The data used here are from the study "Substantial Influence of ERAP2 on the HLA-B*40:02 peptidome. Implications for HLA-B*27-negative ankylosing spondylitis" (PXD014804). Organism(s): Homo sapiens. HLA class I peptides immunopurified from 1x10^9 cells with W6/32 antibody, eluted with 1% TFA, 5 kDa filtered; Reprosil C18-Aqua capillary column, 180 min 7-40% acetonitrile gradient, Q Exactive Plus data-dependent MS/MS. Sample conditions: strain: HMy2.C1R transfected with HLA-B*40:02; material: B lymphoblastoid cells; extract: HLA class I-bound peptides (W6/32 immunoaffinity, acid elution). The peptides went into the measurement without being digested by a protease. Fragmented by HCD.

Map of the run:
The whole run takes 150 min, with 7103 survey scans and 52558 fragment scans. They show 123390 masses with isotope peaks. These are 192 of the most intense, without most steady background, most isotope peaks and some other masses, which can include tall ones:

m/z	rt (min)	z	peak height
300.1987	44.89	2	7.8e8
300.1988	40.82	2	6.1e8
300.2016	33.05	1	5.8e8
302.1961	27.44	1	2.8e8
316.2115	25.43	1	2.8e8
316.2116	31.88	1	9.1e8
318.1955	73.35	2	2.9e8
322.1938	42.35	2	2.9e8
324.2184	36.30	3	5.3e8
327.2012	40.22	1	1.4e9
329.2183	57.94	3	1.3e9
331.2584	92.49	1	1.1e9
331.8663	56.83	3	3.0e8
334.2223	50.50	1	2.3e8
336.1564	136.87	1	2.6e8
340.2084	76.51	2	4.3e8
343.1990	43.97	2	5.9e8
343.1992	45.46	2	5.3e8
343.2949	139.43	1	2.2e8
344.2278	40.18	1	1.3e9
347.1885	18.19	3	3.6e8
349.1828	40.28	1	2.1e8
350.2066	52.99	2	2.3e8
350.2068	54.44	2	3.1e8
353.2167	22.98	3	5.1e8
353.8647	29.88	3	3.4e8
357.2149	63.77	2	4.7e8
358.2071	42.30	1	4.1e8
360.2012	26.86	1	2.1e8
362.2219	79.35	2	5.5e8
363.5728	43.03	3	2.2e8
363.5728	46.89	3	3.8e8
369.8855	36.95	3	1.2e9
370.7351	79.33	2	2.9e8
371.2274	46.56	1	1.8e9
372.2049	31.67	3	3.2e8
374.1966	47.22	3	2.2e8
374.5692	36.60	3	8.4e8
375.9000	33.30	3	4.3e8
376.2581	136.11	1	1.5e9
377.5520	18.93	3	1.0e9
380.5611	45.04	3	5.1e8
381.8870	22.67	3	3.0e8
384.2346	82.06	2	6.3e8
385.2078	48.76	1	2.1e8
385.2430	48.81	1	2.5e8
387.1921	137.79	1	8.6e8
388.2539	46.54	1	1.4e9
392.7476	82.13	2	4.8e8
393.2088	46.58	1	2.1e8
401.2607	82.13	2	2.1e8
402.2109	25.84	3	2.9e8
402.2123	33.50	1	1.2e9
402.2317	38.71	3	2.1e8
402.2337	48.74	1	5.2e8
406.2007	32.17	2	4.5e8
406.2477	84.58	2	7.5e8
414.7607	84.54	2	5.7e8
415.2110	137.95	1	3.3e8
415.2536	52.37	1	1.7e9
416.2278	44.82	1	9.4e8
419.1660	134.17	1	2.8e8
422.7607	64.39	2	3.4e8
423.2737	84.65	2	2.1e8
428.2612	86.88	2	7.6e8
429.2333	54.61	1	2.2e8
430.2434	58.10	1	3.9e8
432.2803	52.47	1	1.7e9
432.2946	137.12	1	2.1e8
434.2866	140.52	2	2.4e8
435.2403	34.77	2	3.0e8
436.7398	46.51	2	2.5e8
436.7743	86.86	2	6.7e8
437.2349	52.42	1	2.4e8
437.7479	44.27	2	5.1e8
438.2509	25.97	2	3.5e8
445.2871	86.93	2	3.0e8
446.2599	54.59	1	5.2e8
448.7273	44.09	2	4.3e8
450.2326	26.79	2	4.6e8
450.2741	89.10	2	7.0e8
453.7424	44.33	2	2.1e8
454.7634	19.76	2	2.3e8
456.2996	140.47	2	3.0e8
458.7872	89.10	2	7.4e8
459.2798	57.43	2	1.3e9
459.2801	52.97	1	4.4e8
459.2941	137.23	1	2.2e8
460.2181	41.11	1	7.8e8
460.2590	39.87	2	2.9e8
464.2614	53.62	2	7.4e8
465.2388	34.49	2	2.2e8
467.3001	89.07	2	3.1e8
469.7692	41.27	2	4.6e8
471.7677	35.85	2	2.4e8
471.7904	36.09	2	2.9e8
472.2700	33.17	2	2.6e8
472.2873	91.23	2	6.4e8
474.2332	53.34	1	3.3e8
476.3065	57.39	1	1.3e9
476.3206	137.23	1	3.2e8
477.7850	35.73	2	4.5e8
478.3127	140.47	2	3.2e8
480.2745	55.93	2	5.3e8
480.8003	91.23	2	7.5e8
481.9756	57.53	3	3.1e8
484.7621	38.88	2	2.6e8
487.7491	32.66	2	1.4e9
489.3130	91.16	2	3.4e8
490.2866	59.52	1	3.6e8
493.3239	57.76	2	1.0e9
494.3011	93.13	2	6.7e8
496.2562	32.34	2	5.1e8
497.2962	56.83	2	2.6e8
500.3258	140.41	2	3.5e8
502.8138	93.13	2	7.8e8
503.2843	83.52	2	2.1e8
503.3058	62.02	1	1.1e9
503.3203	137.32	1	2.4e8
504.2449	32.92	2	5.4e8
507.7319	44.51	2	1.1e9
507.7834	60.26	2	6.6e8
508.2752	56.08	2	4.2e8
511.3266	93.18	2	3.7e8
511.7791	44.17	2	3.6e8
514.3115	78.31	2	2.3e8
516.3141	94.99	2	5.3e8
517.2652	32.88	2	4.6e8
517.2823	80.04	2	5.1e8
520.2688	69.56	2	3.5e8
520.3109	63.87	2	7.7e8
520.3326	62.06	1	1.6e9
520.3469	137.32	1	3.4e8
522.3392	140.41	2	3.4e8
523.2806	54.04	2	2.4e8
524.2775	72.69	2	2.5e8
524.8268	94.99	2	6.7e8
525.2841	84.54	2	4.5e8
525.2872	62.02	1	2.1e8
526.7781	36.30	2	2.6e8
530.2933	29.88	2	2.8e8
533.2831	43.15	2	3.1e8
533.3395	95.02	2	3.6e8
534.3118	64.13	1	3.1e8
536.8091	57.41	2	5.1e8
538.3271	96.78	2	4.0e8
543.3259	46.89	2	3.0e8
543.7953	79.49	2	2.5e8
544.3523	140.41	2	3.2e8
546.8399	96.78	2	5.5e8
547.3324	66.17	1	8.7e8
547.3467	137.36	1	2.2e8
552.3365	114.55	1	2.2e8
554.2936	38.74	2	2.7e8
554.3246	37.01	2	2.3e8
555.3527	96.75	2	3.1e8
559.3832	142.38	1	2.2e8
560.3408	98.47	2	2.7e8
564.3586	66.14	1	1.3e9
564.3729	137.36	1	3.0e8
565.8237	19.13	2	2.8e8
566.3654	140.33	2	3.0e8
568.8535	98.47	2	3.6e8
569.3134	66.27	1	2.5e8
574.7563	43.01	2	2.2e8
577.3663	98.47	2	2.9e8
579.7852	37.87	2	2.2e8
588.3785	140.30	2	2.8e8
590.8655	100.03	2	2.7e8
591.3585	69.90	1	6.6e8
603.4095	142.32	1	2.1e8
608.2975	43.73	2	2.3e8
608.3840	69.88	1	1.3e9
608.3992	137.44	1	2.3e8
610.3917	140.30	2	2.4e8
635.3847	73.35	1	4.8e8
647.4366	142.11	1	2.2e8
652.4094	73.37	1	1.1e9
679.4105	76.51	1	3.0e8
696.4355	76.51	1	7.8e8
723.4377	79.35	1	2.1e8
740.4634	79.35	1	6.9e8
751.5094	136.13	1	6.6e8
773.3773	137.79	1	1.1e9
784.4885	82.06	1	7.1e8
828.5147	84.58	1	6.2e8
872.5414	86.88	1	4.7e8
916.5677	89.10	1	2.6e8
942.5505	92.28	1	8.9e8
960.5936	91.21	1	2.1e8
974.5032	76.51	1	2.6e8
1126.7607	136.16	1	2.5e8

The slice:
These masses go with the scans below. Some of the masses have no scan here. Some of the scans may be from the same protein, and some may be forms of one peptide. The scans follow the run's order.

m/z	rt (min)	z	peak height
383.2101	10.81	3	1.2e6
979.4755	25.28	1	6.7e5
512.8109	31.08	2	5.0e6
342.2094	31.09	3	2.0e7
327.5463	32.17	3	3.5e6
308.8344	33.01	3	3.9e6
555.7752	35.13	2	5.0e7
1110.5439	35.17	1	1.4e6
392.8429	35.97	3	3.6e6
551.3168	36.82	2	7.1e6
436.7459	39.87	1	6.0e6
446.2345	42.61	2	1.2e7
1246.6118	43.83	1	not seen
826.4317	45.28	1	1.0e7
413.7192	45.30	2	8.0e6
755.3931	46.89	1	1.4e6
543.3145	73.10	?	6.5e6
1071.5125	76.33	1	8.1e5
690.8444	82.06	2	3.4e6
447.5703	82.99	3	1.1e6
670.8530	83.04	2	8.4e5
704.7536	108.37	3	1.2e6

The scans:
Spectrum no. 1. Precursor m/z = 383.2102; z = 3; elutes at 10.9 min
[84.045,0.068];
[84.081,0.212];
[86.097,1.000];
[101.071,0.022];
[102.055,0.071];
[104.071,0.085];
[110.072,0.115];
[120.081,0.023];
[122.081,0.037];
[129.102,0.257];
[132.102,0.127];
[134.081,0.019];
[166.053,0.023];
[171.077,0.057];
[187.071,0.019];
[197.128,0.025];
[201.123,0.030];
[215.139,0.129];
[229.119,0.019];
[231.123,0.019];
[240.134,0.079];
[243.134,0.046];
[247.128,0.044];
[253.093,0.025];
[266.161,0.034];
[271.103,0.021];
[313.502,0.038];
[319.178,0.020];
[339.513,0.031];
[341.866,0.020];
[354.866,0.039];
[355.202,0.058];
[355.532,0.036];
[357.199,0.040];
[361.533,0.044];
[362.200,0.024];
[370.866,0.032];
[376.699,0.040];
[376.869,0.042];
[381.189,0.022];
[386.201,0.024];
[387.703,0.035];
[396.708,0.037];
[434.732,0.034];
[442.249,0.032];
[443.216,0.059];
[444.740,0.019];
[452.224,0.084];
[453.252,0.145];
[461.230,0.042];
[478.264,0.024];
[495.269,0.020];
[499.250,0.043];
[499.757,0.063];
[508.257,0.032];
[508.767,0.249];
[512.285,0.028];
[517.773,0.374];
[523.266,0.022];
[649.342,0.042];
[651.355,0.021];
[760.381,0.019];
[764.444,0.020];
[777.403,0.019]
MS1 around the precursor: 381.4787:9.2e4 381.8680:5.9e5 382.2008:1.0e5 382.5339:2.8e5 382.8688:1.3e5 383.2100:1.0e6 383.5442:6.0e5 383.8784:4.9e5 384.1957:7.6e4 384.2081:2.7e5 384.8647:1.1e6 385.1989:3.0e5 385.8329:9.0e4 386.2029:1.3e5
Interpretation: LEKQHKHDL
P(correct): 0.90
Labelled peaks: 132.102 -> y1, 247.128 -> y2, 512.285 -> y4, 649.342 -> y5, 777.403 -> y6, 453.252 -> y7++, 517.773 -> y8++, 243.134 -> b2, 764.444 -> b6, 508.767 -> b8++, 229.119 -> y2-H2O, 760.381 -> y6-NH3, 444.740 -> y7-NH3++, 442.249 -> b7-H2O++, 499.757 -> b8-H2O++, 215.139 -> a2, 253.093 -> int(HD), 266.161 -> int(HK), 381.189 -> int(KHD), 386.201 -> int(EKQ), 523.266 -> int(EKQH), 84.045 -> Imm-E-H2O, 84.081 -> Imm-K-NH3, 86.097 -> Imm-L/I, 101.071 -> Imm-Q, 102.055 -> Imm-E, 110.072 -> Imm-H

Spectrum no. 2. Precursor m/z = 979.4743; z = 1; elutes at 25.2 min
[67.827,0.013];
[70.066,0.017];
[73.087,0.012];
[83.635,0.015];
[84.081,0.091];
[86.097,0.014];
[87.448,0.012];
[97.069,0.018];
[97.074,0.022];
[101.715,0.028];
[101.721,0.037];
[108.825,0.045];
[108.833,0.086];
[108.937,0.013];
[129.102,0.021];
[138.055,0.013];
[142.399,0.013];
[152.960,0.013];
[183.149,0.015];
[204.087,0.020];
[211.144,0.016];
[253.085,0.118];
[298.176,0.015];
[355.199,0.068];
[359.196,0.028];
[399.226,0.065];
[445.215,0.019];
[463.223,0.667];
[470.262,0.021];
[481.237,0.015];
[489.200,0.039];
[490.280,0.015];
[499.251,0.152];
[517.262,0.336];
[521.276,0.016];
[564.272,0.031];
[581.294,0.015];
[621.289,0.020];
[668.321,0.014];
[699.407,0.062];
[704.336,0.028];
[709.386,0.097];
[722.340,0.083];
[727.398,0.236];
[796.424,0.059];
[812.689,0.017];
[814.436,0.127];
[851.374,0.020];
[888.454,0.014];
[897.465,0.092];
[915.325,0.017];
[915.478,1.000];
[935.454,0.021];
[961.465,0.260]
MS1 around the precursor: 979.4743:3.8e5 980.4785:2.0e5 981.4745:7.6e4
Interpretation: KETGTPISM(ox)
P(correct): 0.99
Labelled peaks: 253.085 -> y2, 463.223 -> y4, 564.272 -> y5, 621.289 -> y6, 722.340 -> y7, 851.374 -> y8, 359.196 -> b3, 517.262 -> b5, 727.398 -> b7, 814.436 -> b8, 399.226 -> y4-CH4SO, 445.215 -> y4-H2O, 704.336 -> y7-H2O, 499.251 -> b5-H2O, 709.386 -> b7-H2O, 796.424 -> b8-H2O, 699.407 -> a7, 915.478 -> parent-CH4SO, 961.465 -> parent-H2O, 183.149 -> int(PI-CO), 211.144 -> int(PI), 298.176 -> int(PIS), 70.066 -> Imm-P, 84.081 -> Imm-K-NH3, 86.097 -> Imm-L/I

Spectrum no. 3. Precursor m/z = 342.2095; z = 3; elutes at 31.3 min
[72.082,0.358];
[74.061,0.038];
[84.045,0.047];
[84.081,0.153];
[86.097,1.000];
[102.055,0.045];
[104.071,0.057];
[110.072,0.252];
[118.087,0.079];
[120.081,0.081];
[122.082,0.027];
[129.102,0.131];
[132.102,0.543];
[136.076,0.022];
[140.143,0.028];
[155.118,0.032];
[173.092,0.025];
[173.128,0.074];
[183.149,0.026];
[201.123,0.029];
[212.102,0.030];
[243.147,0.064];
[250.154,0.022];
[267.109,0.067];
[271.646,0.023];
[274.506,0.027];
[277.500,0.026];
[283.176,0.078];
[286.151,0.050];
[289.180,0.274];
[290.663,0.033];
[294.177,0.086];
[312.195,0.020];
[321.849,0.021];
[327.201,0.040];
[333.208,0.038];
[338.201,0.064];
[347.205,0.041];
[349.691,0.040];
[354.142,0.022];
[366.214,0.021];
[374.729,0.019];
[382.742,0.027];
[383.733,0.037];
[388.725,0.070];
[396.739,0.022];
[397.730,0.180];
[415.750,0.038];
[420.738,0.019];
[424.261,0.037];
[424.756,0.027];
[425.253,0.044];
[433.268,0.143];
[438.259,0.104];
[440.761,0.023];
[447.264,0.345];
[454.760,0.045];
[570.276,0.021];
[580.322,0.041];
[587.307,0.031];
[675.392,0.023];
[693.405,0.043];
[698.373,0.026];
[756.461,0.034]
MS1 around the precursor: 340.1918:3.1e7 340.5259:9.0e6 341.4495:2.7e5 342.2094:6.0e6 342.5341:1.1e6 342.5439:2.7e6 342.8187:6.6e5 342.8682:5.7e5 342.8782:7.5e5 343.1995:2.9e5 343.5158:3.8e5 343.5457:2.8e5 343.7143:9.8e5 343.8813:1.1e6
Interpretation: HEKGKITVL
P(correct): 0.99
Labelled peaks: 132.102 -> y1, 267.109 -> b2, 580.322 -> b5, 290.663 -> b5++, 693.405 -> b6, 347.205 -> b6++, 397.730 -> b7++, 447.264 -> b8++, 675.392 -> b6-H2O, 338.201 -> b6-H2O++, 388.725 -> b7-H2O++, 438.259 -> b8-H2O++, 173.128 -> int(TV-CO), 201.123 -> int(TV), 72.082 -> Imm-V, 74.061 -> Imm-T, 84.045 -> Imm-E-H2O, 84.081 -> Imm-K-NH3, 86.097 -> Imm-L/I, 102.055 -> Imm-E, 110.072 -> Imm-H

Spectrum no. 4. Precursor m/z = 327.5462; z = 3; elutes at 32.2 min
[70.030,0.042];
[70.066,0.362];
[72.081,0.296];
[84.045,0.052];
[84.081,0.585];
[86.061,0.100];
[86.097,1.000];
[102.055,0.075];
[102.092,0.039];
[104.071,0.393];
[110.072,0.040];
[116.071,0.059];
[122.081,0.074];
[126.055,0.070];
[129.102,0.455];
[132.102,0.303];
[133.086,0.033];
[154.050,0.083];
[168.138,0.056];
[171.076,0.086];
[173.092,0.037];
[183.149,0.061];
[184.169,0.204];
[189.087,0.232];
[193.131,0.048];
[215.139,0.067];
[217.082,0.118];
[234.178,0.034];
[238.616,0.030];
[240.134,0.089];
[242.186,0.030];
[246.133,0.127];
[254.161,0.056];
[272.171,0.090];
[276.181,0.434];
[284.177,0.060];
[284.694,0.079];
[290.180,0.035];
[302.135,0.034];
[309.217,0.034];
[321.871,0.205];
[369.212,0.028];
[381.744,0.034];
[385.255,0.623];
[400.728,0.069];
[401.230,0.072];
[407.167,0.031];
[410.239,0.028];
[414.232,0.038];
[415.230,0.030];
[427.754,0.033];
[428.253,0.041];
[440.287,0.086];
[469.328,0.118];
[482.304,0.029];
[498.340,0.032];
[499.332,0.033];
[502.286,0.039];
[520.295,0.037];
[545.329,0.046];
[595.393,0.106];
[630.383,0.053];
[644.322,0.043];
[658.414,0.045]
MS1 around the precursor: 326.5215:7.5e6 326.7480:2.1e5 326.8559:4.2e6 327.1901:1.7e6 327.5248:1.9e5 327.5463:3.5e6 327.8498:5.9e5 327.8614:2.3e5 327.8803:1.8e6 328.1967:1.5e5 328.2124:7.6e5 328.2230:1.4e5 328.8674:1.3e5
Interpretation: KEKPLPRL
P(correct): 0.98
Labelled peaks: 132.102 -> y1, 385.255 -> y3, 193.131 -> y3++, 498.340 -> y4, 595.393 -> y5, 240.134 -> b2-H2O, 369.212 -> b3-NH3, 290.180 -> b5-NH3++, 321.871 -> parent-NH3+++, 70.066 -> Imm-P, 84.045 -> Imm-E-H2O, 84.081 -> Imm-K-NH3, 86.097 -> Imm-L/I, 102.055 -> Imm-E

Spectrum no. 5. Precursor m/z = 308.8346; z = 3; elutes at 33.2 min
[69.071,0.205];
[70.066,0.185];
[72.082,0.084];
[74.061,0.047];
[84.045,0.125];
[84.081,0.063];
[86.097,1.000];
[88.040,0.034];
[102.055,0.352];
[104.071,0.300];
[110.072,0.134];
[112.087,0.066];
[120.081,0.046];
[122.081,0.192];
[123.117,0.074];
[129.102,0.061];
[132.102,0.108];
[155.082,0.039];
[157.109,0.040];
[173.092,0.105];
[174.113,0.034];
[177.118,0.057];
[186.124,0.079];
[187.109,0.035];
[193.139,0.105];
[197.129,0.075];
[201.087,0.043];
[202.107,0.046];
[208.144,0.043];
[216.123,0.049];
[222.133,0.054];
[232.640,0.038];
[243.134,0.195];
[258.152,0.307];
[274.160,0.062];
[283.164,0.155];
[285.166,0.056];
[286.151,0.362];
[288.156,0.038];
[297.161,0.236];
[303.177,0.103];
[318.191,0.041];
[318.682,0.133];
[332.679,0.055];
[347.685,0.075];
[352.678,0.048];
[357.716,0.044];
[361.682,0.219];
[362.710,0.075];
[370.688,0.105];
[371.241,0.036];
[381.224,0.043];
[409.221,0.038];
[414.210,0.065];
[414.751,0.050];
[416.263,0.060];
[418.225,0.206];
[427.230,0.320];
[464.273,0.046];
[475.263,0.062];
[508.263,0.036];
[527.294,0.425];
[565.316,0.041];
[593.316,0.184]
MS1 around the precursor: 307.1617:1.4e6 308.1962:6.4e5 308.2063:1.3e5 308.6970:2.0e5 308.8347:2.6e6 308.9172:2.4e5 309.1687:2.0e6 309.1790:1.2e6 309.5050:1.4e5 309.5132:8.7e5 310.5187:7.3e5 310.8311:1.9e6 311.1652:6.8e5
Interpretation: AERLGHEL
P(correct): 0.99
Labelled peaks: 132.102 -> y1, 362.710 -> y6++, 427.230 -> y7++, 201.087 -> b2, 527.294 -> b5, 332.679 -> b6++, 243.134 -> y2-H2O, 418.225 -> y7-H2O++, 173.092 -> a2, 464.273 -> int(RLGH), 84.045 -> Imm-E-H2O, 86.097 -> Imm-L/I, 102.055 -> Imm-E, 110.072 -> Imm-H, 112.087 -> Imm-R-NH3

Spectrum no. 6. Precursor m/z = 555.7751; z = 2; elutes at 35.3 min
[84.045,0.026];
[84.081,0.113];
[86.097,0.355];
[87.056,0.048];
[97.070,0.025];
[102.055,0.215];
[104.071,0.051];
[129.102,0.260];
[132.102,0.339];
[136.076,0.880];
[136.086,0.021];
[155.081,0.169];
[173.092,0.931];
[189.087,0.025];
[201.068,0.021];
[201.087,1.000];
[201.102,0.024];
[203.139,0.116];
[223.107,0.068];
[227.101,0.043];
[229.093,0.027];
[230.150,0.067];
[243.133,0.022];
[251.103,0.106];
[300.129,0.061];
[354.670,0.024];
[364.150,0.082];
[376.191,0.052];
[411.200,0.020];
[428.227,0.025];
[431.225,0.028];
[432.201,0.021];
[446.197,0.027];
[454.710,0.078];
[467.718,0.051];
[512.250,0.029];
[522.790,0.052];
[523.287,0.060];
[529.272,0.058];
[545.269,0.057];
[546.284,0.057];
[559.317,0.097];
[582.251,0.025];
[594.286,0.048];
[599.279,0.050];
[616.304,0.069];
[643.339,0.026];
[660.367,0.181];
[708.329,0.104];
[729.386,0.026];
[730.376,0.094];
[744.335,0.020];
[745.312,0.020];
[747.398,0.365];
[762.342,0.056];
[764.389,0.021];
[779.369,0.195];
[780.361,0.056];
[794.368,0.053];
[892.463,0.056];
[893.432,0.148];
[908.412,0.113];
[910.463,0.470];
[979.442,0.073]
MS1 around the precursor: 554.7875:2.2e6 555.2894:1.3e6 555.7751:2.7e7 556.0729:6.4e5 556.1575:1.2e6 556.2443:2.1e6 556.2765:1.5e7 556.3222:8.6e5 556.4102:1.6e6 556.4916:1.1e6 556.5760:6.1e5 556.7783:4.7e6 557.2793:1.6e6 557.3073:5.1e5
Interpretation: AEYSTKNNAL
P(correct): 0.99
Labelled peaks: 132.102 -> y1, 203.139 -> y2, 431.225 -> y4, 559.317 -> y5, 660.367 -> y6, 747.398 -> y7, 910.463 -> y8, 201.087 -> b2, 364.150 -> b3, 794.368 -> b7, 908.412 -> b8, 454.710 -> b8++, 979.442 -> b9, 643.339 -> y6-NH3, 729.386 -> y7-H2O, 730.376 -> y7-NH3, 893.432 -> y8-NH3, 446.197 -> b8-NH3++, 173.092 -> a2, 189.087 -> int(ST), 223.107 -> int(YS-CO), 229.093 -> int(NN), 230.150 -> int(TK), 251.103 -> int(YS), 300.129 -> int(NNA), 428.227 -> int(KNNA), 84.045 -> Imm-E-H2O, 84.081 -> Imm-K-NH3, 86.097 -> Imm-L/I, 87.056 -> Imm-N, 102.055 -> Imm-E, 136.076 -> Imm-Y

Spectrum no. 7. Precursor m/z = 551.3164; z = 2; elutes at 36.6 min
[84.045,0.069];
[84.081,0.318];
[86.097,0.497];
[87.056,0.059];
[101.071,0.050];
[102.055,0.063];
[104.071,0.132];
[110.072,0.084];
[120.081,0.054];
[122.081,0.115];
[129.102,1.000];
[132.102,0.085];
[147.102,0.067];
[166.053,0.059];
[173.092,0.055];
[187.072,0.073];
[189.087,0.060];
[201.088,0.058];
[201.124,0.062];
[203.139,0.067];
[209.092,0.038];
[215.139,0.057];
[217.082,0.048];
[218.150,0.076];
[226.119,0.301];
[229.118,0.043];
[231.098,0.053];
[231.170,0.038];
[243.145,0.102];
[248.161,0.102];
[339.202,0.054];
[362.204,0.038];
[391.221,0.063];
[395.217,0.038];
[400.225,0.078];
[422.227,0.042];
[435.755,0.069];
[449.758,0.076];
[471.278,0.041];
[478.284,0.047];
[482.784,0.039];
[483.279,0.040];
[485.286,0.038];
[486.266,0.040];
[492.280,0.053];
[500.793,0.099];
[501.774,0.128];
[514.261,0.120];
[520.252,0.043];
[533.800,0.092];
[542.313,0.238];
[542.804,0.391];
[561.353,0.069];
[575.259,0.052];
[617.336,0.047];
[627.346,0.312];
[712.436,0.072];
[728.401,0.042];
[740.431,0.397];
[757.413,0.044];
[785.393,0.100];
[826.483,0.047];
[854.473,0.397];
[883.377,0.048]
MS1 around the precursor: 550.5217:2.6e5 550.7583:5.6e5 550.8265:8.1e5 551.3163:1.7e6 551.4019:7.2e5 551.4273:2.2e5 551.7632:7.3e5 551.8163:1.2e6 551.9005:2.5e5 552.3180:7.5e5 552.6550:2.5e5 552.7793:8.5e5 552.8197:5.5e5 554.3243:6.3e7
Interpretation: REVEILNKT
P(correct): 0.98
Labelled peaks: 248.161 -> y2, 362.204 -> y3, 514.261 -> b4, 627.346 -> b5, 740.431 -> b6, 854.473 -> b7, 102.055 -> y1-H2O, 482.784 -> b8-H2O++, 483.279 -> b8-NH3++, 486.266 -> a4, 712.436 -> a6, 826.483 -> a7, 542.313 -> parent-H2O++, 542.804 -> parent-NH3++, 84.045 -> Imm-E-H2O, 84.081 -> Imm-K-NH3, 86.097 -> Imm-L/I, 87.056 -> Imm-N

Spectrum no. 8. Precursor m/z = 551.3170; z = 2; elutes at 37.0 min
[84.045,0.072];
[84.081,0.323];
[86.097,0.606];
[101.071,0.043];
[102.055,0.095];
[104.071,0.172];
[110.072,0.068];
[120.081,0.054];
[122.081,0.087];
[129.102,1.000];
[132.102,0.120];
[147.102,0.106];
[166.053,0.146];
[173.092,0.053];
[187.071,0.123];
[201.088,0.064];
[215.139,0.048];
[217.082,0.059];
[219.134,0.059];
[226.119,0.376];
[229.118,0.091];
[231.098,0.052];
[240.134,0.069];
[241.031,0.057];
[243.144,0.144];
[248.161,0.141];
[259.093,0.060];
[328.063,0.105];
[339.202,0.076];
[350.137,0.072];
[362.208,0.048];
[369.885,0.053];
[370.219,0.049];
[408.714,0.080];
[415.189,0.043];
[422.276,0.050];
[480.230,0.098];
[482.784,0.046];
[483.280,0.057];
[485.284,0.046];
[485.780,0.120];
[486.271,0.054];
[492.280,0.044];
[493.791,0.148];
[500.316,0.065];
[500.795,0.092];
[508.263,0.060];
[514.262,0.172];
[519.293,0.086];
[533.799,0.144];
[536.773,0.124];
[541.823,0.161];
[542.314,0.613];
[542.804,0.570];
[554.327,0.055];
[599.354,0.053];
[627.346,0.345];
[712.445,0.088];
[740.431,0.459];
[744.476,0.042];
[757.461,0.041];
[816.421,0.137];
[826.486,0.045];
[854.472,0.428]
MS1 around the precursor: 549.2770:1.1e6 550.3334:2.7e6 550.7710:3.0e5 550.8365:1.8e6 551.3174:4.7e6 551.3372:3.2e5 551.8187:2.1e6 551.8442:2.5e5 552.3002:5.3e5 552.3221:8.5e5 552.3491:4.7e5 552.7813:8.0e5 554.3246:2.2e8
The same precursor as scan 7 and at about the same time. Shared peaks include that scan's b4, b5, b6, b7, y2 and y3.
Interpretation: REVEILNKT
P(correct): 0.99
Labelled peaks: 248.161 -> y2, 362.208 -> y3, 514.262 -> b4, 627.346 -> b5, 740.431 -> b6, 854.472 -> b7, 102.055 -> y1-H2O, 482.784 -> b8-H2O++, 599.354 -> a5, 542.314 -> parent-H2O++, 542.804 -> parent-NH3++, 84.045 -> Imm-E-H2O, 84.081 -> Imm-K-NH3, 86.097 -> Imm-L/I

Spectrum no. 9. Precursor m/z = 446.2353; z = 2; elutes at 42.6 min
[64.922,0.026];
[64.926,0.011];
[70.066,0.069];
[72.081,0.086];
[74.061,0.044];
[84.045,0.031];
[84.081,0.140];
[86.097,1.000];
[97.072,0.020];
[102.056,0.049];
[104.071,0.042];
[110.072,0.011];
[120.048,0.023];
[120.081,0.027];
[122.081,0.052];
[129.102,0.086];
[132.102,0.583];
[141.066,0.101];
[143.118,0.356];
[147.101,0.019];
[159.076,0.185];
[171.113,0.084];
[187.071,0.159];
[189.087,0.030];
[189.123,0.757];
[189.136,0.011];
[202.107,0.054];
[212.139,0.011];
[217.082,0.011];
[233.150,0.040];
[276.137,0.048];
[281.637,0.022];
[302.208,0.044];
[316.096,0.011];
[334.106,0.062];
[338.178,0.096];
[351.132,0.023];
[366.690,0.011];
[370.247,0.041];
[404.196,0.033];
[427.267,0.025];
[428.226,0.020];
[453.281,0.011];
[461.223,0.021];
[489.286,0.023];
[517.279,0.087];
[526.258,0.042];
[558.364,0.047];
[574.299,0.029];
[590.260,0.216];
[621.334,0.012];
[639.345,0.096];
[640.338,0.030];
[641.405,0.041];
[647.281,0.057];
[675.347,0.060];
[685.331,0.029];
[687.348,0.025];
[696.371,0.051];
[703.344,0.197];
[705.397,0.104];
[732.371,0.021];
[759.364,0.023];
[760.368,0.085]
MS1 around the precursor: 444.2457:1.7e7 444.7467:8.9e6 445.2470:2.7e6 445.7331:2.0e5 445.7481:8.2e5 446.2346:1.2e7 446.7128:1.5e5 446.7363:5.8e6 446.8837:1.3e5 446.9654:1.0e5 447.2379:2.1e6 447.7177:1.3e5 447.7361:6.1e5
Interpretation: GEM(ox)KGAIGL
P(correct): 0.99
Labelled peaks: 132.102 -> y1, 189.123 -> y2, 302.208 -> y3, 558.364 -> y6, 705.397 -> y7, 187.071 -> b2, 334.106 -> b3, 590.260 -> b6, 703.344 -> b7, 760.368 -> b8, 171.113 -> y2-H2O, 316.096 -> b3-H2O, 526.258 -> b6-CH4SO, 639.345 -> b7-CH4SO, 685.331 -> b7-H2O, 696.371 -> b8-CH4SO, 159.076 -> a2, 675.347 -> a7, 732.371 -> a8, 276.137 -> int(M(ox)K), 370.247 -> int(KGAI), 404.196 -> int(M(ox)KGA), 84.045 -> Imm-E-H2O, 84.081 -> Imm-K-NH3, 86.097 -> Imm-L/I, 102.056 -> Imm-E

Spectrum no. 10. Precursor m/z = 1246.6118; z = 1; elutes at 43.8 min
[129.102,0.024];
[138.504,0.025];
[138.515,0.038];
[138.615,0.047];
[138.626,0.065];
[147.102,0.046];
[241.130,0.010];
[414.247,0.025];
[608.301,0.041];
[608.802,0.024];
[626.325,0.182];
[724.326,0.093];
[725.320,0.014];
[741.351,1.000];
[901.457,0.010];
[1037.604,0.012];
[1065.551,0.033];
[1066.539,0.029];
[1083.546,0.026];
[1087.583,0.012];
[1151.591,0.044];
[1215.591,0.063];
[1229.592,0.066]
Interpretation: REKPDDPLNY
P(correct): 0.90
Labelled peaks: 414.247 -> b3, 626.325 -> b5, 741.351 -> b6, 1065.551 -> b9, 724.326 -> b6-NH3, 1229.592 -> parent-NH3

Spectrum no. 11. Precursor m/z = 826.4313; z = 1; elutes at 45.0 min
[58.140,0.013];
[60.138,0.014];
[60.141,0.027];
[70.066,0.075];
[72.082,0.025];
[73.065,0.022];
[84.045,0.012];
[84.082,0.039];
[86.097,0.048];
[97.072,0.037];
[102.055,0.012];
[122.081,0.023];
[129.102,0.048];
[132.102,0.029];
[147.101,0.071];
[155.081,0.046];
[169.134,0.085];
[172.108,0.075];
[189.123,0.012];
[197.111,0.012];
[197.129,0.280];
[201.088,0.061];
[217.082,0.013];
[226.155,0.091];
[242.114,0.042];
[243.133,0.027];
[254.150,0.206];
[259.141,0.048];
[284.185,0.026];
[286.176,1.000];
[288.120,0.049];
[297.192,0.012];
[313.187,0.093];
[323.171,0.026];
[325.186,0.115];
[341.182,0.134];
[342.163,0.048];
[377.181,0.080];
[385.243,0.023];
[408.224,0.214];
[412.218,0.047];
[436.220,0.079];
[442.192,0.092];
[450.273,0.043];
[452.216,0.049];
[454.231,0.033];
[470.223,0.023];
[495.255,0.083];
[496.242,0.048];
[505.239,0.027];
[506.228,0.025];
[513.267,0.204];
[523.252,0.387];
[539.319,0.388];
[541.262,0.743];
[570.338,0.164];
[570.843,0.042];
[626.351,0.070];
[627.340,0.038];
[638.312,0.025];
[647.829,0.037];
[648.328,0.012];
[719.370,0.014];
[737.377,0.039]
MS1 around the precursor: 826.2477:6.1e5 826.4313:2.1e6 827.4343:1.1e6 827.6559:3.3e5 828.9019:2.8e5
Interpretation: AESPGVPVA
P(correct): 0.99
Labelled peaks: 189.123 -> y2, 286.176 -> y3, 385.243 -> y4, 539.319 -> y6, 626.351 -> y7, 201.088 -> b2, 288.120 -> b3, 442.192 -> b5, 541.262 -> b6, 638.312 -> b7, 737.377 -> b8, 523.252 -> b6-H2O, 719.370 -> b8-H2O, 513.267 -> a6, 155.081 -> int(PG), 169.134 -> int(VP-CO), 197.129 -> int(VP), 217.082 -> int(ES), 242.114 -> int(SPG), 254.150 -> int(PGV), 341.182 -> int(SPGV), 450.273 -> int(PGVPV), 70.066 -> Imm-P, 72.082 -> Imm-V, 84.045 -> Imm-E-H2O, 102.055 -> Imm-E

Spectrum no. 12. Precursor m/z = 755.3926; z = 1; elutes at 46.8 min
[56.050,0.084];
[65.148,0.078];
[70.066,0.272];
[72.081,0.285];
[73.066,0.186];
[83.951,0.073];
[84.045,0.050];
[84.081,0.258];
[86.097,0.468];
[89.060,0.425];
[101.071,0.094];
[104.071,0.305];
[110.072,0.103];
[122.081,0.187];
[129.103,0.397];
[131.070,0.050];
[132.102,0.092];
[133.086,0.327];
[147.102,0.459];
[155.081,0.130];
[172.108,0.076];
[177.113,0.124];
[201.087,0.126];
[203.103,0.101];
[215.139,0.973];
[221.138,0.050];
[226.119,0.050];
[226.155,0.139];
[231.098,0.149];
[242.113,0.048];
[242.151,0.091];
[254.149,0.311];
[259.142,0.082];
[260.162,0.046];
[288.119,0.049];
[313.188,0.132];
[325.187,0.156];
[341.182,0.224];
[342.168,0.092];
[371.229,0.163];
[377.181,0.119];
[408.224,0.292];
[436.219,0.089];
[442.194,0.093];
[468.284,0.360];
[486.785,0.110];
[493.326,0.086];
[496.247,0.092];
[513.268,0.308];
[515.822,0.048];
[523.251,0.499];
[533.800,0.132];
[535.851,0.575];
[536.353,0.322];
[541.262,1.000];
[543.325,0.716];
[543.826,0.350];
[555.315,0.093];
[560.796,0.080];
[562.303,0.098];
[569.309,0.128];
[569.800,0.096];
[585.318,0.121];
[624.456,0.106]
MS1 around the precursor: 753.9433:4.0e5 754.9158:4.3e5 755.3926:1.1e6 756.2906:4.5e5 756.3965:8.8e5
Compared with scan 11, the neutral mass is about 71.04 Da lighter. The peaks in common include scan 11's b2, b3, b5 and b6. Shifted by that mass: that scan's y3 to 215.139 (y2 here), y6 to 468.284 (y5 here), y7 to 555.315 (y6 here).
Interpretation: AESPGVPV
P(correct): 0.99
Labelled peaks: 215.139 -> y2, 371.229 -> y4, 468.284 -> y5, 555.315 -> y6, 201.087 -> b2, 288.119 -> b3, 442.194 -> b5, 541.262 -> b6, 523.251 -> b6-H2O, 513.268 -> a6, 242.113 -> int(SPG), 254.149 -> int(PGV), 341.182 -> int(SPGV), 70.066 -> Imm-P, 72.081 -> Imm-V, 84.045 -> Imm-E-H2O

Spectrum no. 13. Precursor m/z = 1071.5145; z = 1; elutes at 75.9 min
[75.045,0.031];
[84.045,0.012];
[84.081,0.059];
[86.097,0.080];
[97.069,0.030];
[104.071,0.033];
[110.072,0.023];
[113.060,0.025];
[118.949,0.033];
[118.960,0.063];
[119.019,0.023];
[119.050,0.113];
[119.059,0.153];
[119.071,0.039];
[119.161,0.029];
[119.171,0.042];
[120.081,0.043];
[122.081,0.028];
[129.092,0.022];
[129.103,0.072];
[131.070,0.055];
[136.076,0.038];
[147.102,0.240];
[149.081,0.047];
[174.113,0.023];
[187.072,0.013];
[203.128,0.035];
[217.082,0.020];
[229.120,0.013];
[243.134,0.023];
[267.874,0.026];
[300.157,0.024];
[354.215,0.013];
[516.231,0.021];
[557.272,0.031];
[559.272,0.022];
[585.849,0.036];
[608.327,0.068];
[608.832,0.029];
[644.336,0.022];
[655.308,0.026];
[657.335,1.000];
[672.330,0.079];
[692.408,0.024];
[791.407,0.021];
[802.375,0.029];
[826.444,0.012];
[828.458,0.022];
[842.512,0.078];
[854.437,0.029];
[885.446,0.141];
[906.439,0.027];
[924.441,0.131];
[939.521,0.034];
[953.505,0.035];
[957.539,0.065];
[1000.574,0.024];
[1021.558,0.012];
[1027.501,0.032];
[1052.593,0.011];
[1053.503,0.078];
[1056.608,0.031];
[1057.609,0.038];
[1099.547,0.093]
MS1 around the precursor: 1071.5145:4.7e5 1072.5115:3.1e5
Interpretation: GEIDTRFSF
P(correct): 0.99
Labelled peaks: 657.335 -> y5, 885.446 -> y7, 187.072 -> b2, 300.157 -> b3, 516.231 -> b5, 672.330 -> b6, 906.439 -> b8, 655.308 -> b6-NH3, 802.375 -> b7-NH3, 644.336 -> a6, 1053.503 -> parent-H2O, 217.082 -> int(DT), 229.120 -> int(ID), 243.134 -> int(EI), 84.045 -> Imm-E-H2O, 86.097 -> Imm-L/I, 120.081 -> Imm-F

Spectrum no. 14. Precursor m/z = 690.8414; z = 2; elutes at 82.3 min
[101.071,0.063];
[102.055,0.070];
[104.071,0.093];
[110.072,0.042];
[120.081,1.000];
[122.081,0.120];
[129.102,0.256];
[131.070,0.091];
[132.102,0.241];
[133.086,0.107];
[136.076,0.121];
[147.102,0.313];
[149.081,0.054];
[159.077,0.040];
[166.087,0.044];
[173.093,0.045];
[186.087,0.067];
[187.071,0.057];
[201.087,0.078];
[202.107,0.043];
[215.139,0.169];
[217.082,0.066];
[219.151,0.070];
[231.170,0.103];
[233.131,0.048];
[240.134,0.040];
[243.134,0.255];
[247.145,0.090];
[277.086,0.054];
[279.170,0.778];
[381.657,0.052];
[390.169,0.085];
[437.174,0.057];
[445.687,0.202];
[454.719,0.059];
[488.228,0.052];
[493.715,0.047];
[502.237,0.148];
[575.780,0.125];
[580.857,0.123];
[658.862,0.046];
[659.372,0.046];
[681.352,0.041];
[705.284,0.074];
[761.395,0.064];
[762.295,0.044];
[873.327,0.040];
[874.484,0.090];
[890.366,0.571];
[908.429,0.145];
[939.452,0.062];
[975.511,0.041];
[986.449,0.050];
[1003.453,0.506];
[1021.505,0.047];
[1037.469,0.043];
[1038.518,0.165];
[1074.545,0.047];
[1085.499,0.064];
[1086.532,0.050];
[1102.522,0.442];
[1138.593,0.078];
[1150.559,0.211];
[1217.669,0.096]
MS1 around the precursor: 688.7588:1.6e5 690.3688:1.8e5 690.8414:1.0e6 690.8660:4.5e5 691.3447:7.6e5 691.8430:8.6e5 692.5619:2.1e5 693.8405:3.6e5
Interpretation: KEM(ox)DNAGQLVFL
P(correct): 0.90
Labelled peaks: 132.102 -> y1, 279.170 -> y2, 705.284 -> b6, 381.657 -> b7++, 890.366 -> b8, 445.687 -> b8++, 1003.453 -> b9, 502.237 -> b9++, 1102.522 -> b10, 659.372 -> y6-NH3, 240.134 -> b2-H2O, 873.327 -> b8-NH3, 437.174 -> b8-NH3++, 939.452 -> b9-CH4SO, 493.715 -> b9-NH3++, 1038.518 -> b10-CH4SO, 1085.499 -> b10-NH3, 186.087 -> int(NA), 219.151 -> int(VF-CO), 247.145 -> int(VF), 277.086 -> int(EM(ox)), 101.071 -> Imm-Q, 102.055 -> Imm-E, 120.081 -> Imm-F

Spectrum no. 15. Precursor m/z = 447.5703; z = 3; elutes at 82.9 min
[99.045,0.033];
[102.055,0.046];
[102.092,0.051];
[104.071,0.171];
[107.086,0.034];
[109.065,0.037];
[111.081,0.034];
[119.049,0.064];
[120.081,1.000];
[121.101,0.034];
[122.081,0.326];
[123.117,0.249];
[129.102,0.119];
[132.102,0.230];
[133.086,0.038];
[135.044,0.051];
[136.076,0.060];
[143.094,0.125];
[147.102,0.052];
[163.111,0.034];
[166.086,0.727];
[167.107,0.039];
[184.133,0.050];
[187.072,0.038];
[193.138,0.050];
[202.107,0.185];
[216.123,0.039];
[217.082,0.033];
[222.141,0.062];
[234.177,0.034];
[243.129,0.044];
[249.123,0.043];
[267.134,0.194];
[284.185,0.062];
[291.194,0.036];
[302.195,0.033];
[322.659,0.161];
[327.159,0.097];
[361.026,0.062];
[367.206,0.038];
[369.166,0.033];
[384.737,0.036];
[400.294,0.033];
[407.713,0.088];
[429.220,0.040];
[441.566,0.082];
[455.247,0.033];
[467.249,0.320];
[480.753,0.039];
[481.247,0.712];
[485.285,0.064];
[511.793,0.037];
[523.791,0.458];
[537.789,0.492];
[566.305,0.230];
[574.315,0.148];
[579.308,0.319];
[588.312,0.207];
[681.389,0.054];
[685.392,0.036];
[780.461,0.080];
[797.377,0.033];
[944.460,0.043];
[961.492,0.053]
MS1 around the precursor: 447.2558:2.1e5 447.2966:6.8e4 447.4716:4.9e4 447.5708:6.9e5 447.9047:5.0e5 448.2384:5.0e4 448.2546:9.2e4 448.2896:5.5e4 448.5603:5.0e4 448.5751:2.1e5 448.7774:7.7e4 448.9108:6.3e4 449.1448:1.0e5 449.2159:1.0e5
Interpretation: RERSDLGFITF
P(correct): 0.99
Labelled peaks: 166.086 -> y1, 267.134 -> y2, 322.659 -> b5++, 407.713 -> b7++, 961.492 -> b8, 481.247 -> b8++, 537.789 -> b9++, 588.312 -> b10++, 249.123 -> y2-H2O, 944.460 -> b8-NH3, 579.308 -> b10-H2O++, 441.566 -> parent-H2O+++, 102.055 -> Imm-E, 120.081 -> Imm-F

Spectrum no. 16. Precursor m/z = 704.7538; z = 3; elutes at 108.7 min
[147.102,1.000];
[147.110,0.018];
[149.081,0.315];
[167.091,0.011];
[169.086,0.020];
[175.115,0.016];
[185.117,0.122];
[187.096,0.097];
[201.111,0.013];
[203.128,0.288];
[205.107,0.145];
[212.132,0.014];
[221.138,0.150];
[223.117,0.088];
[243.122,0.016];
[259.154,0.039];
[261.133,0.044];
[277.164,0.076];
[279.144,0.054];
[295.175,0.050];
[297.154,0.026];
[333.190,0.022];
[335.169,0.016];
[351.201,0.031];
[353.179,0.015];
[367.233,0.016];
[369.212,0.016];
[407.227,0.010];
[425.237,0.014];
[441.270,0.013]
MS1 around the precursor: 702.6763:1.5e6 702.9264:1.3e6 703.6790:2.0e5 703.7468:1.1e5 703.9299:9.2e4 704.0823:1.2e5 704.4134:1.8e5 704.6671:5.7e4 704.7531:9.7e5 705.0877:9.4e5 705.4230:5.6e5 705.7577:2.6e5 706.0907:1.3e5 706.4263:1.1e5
Interpretation: not identified

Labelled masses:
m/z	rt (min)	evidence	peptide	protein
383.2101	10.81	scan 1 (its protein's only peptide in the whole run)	LEKQHKHDL	PAF1 (rests on one peptide)
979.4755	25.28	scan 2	KETGTPISM(ox)	POLA1
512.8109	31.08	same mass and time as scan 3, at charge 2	HEKGKITVL	UBR4
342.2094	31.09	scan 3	HEKGKITVL	UBR4
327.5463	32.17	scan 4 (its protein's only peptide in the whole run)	KEKPLPRL	TMEM128 (rests on one peptide)
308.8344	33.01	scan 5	AERLGHEL	NUMA1
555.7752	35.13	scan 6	AEYSTKNNAL	SPCS3
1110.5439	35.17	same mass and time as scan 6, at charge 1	AEYSTKNNAL	SPCS3
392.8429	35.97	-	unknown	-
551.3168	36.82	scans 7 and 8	REVEILNKT	RAPGEF1
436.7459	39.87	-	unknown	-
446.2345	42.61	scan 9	GEM(ox)KGAIGL	SKAP2
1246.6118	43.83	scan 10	REKPDDPLNY	NDUFA11
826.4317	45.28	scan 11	AESPGVPVA	XYLT2
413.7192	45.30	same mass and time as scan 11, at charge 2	AESPGVPVA	XYLT2
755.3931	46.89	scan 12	AESPGVPV	XYLT2
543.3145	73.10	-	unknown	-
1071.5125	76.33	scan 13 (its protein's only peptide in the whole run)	GEIDTRFSF	RABGGTB (rests on one peptide)
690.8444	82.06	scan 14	KEM(ox)DNAGQLVFL	PPT1
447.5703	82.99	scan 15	RERSDLGFITF	SPCS3
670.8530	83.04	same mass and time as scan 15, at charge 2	RERSDLGFITF	SPCS3
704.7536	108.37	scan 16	unknown	-

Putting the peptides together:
- Scans 6 and 15: 2 peptides of Signal peptidase complex subunit 3 (SPCS3, P61009). These scans cover residues 58-68 and 91-100 of its 180 residues.
- Scans 11 and 12: 2 peptides of Xylosyltransferase 2 (XYLT2, Q9H1B5). These scans cover residues 85-93 of its 865 residues.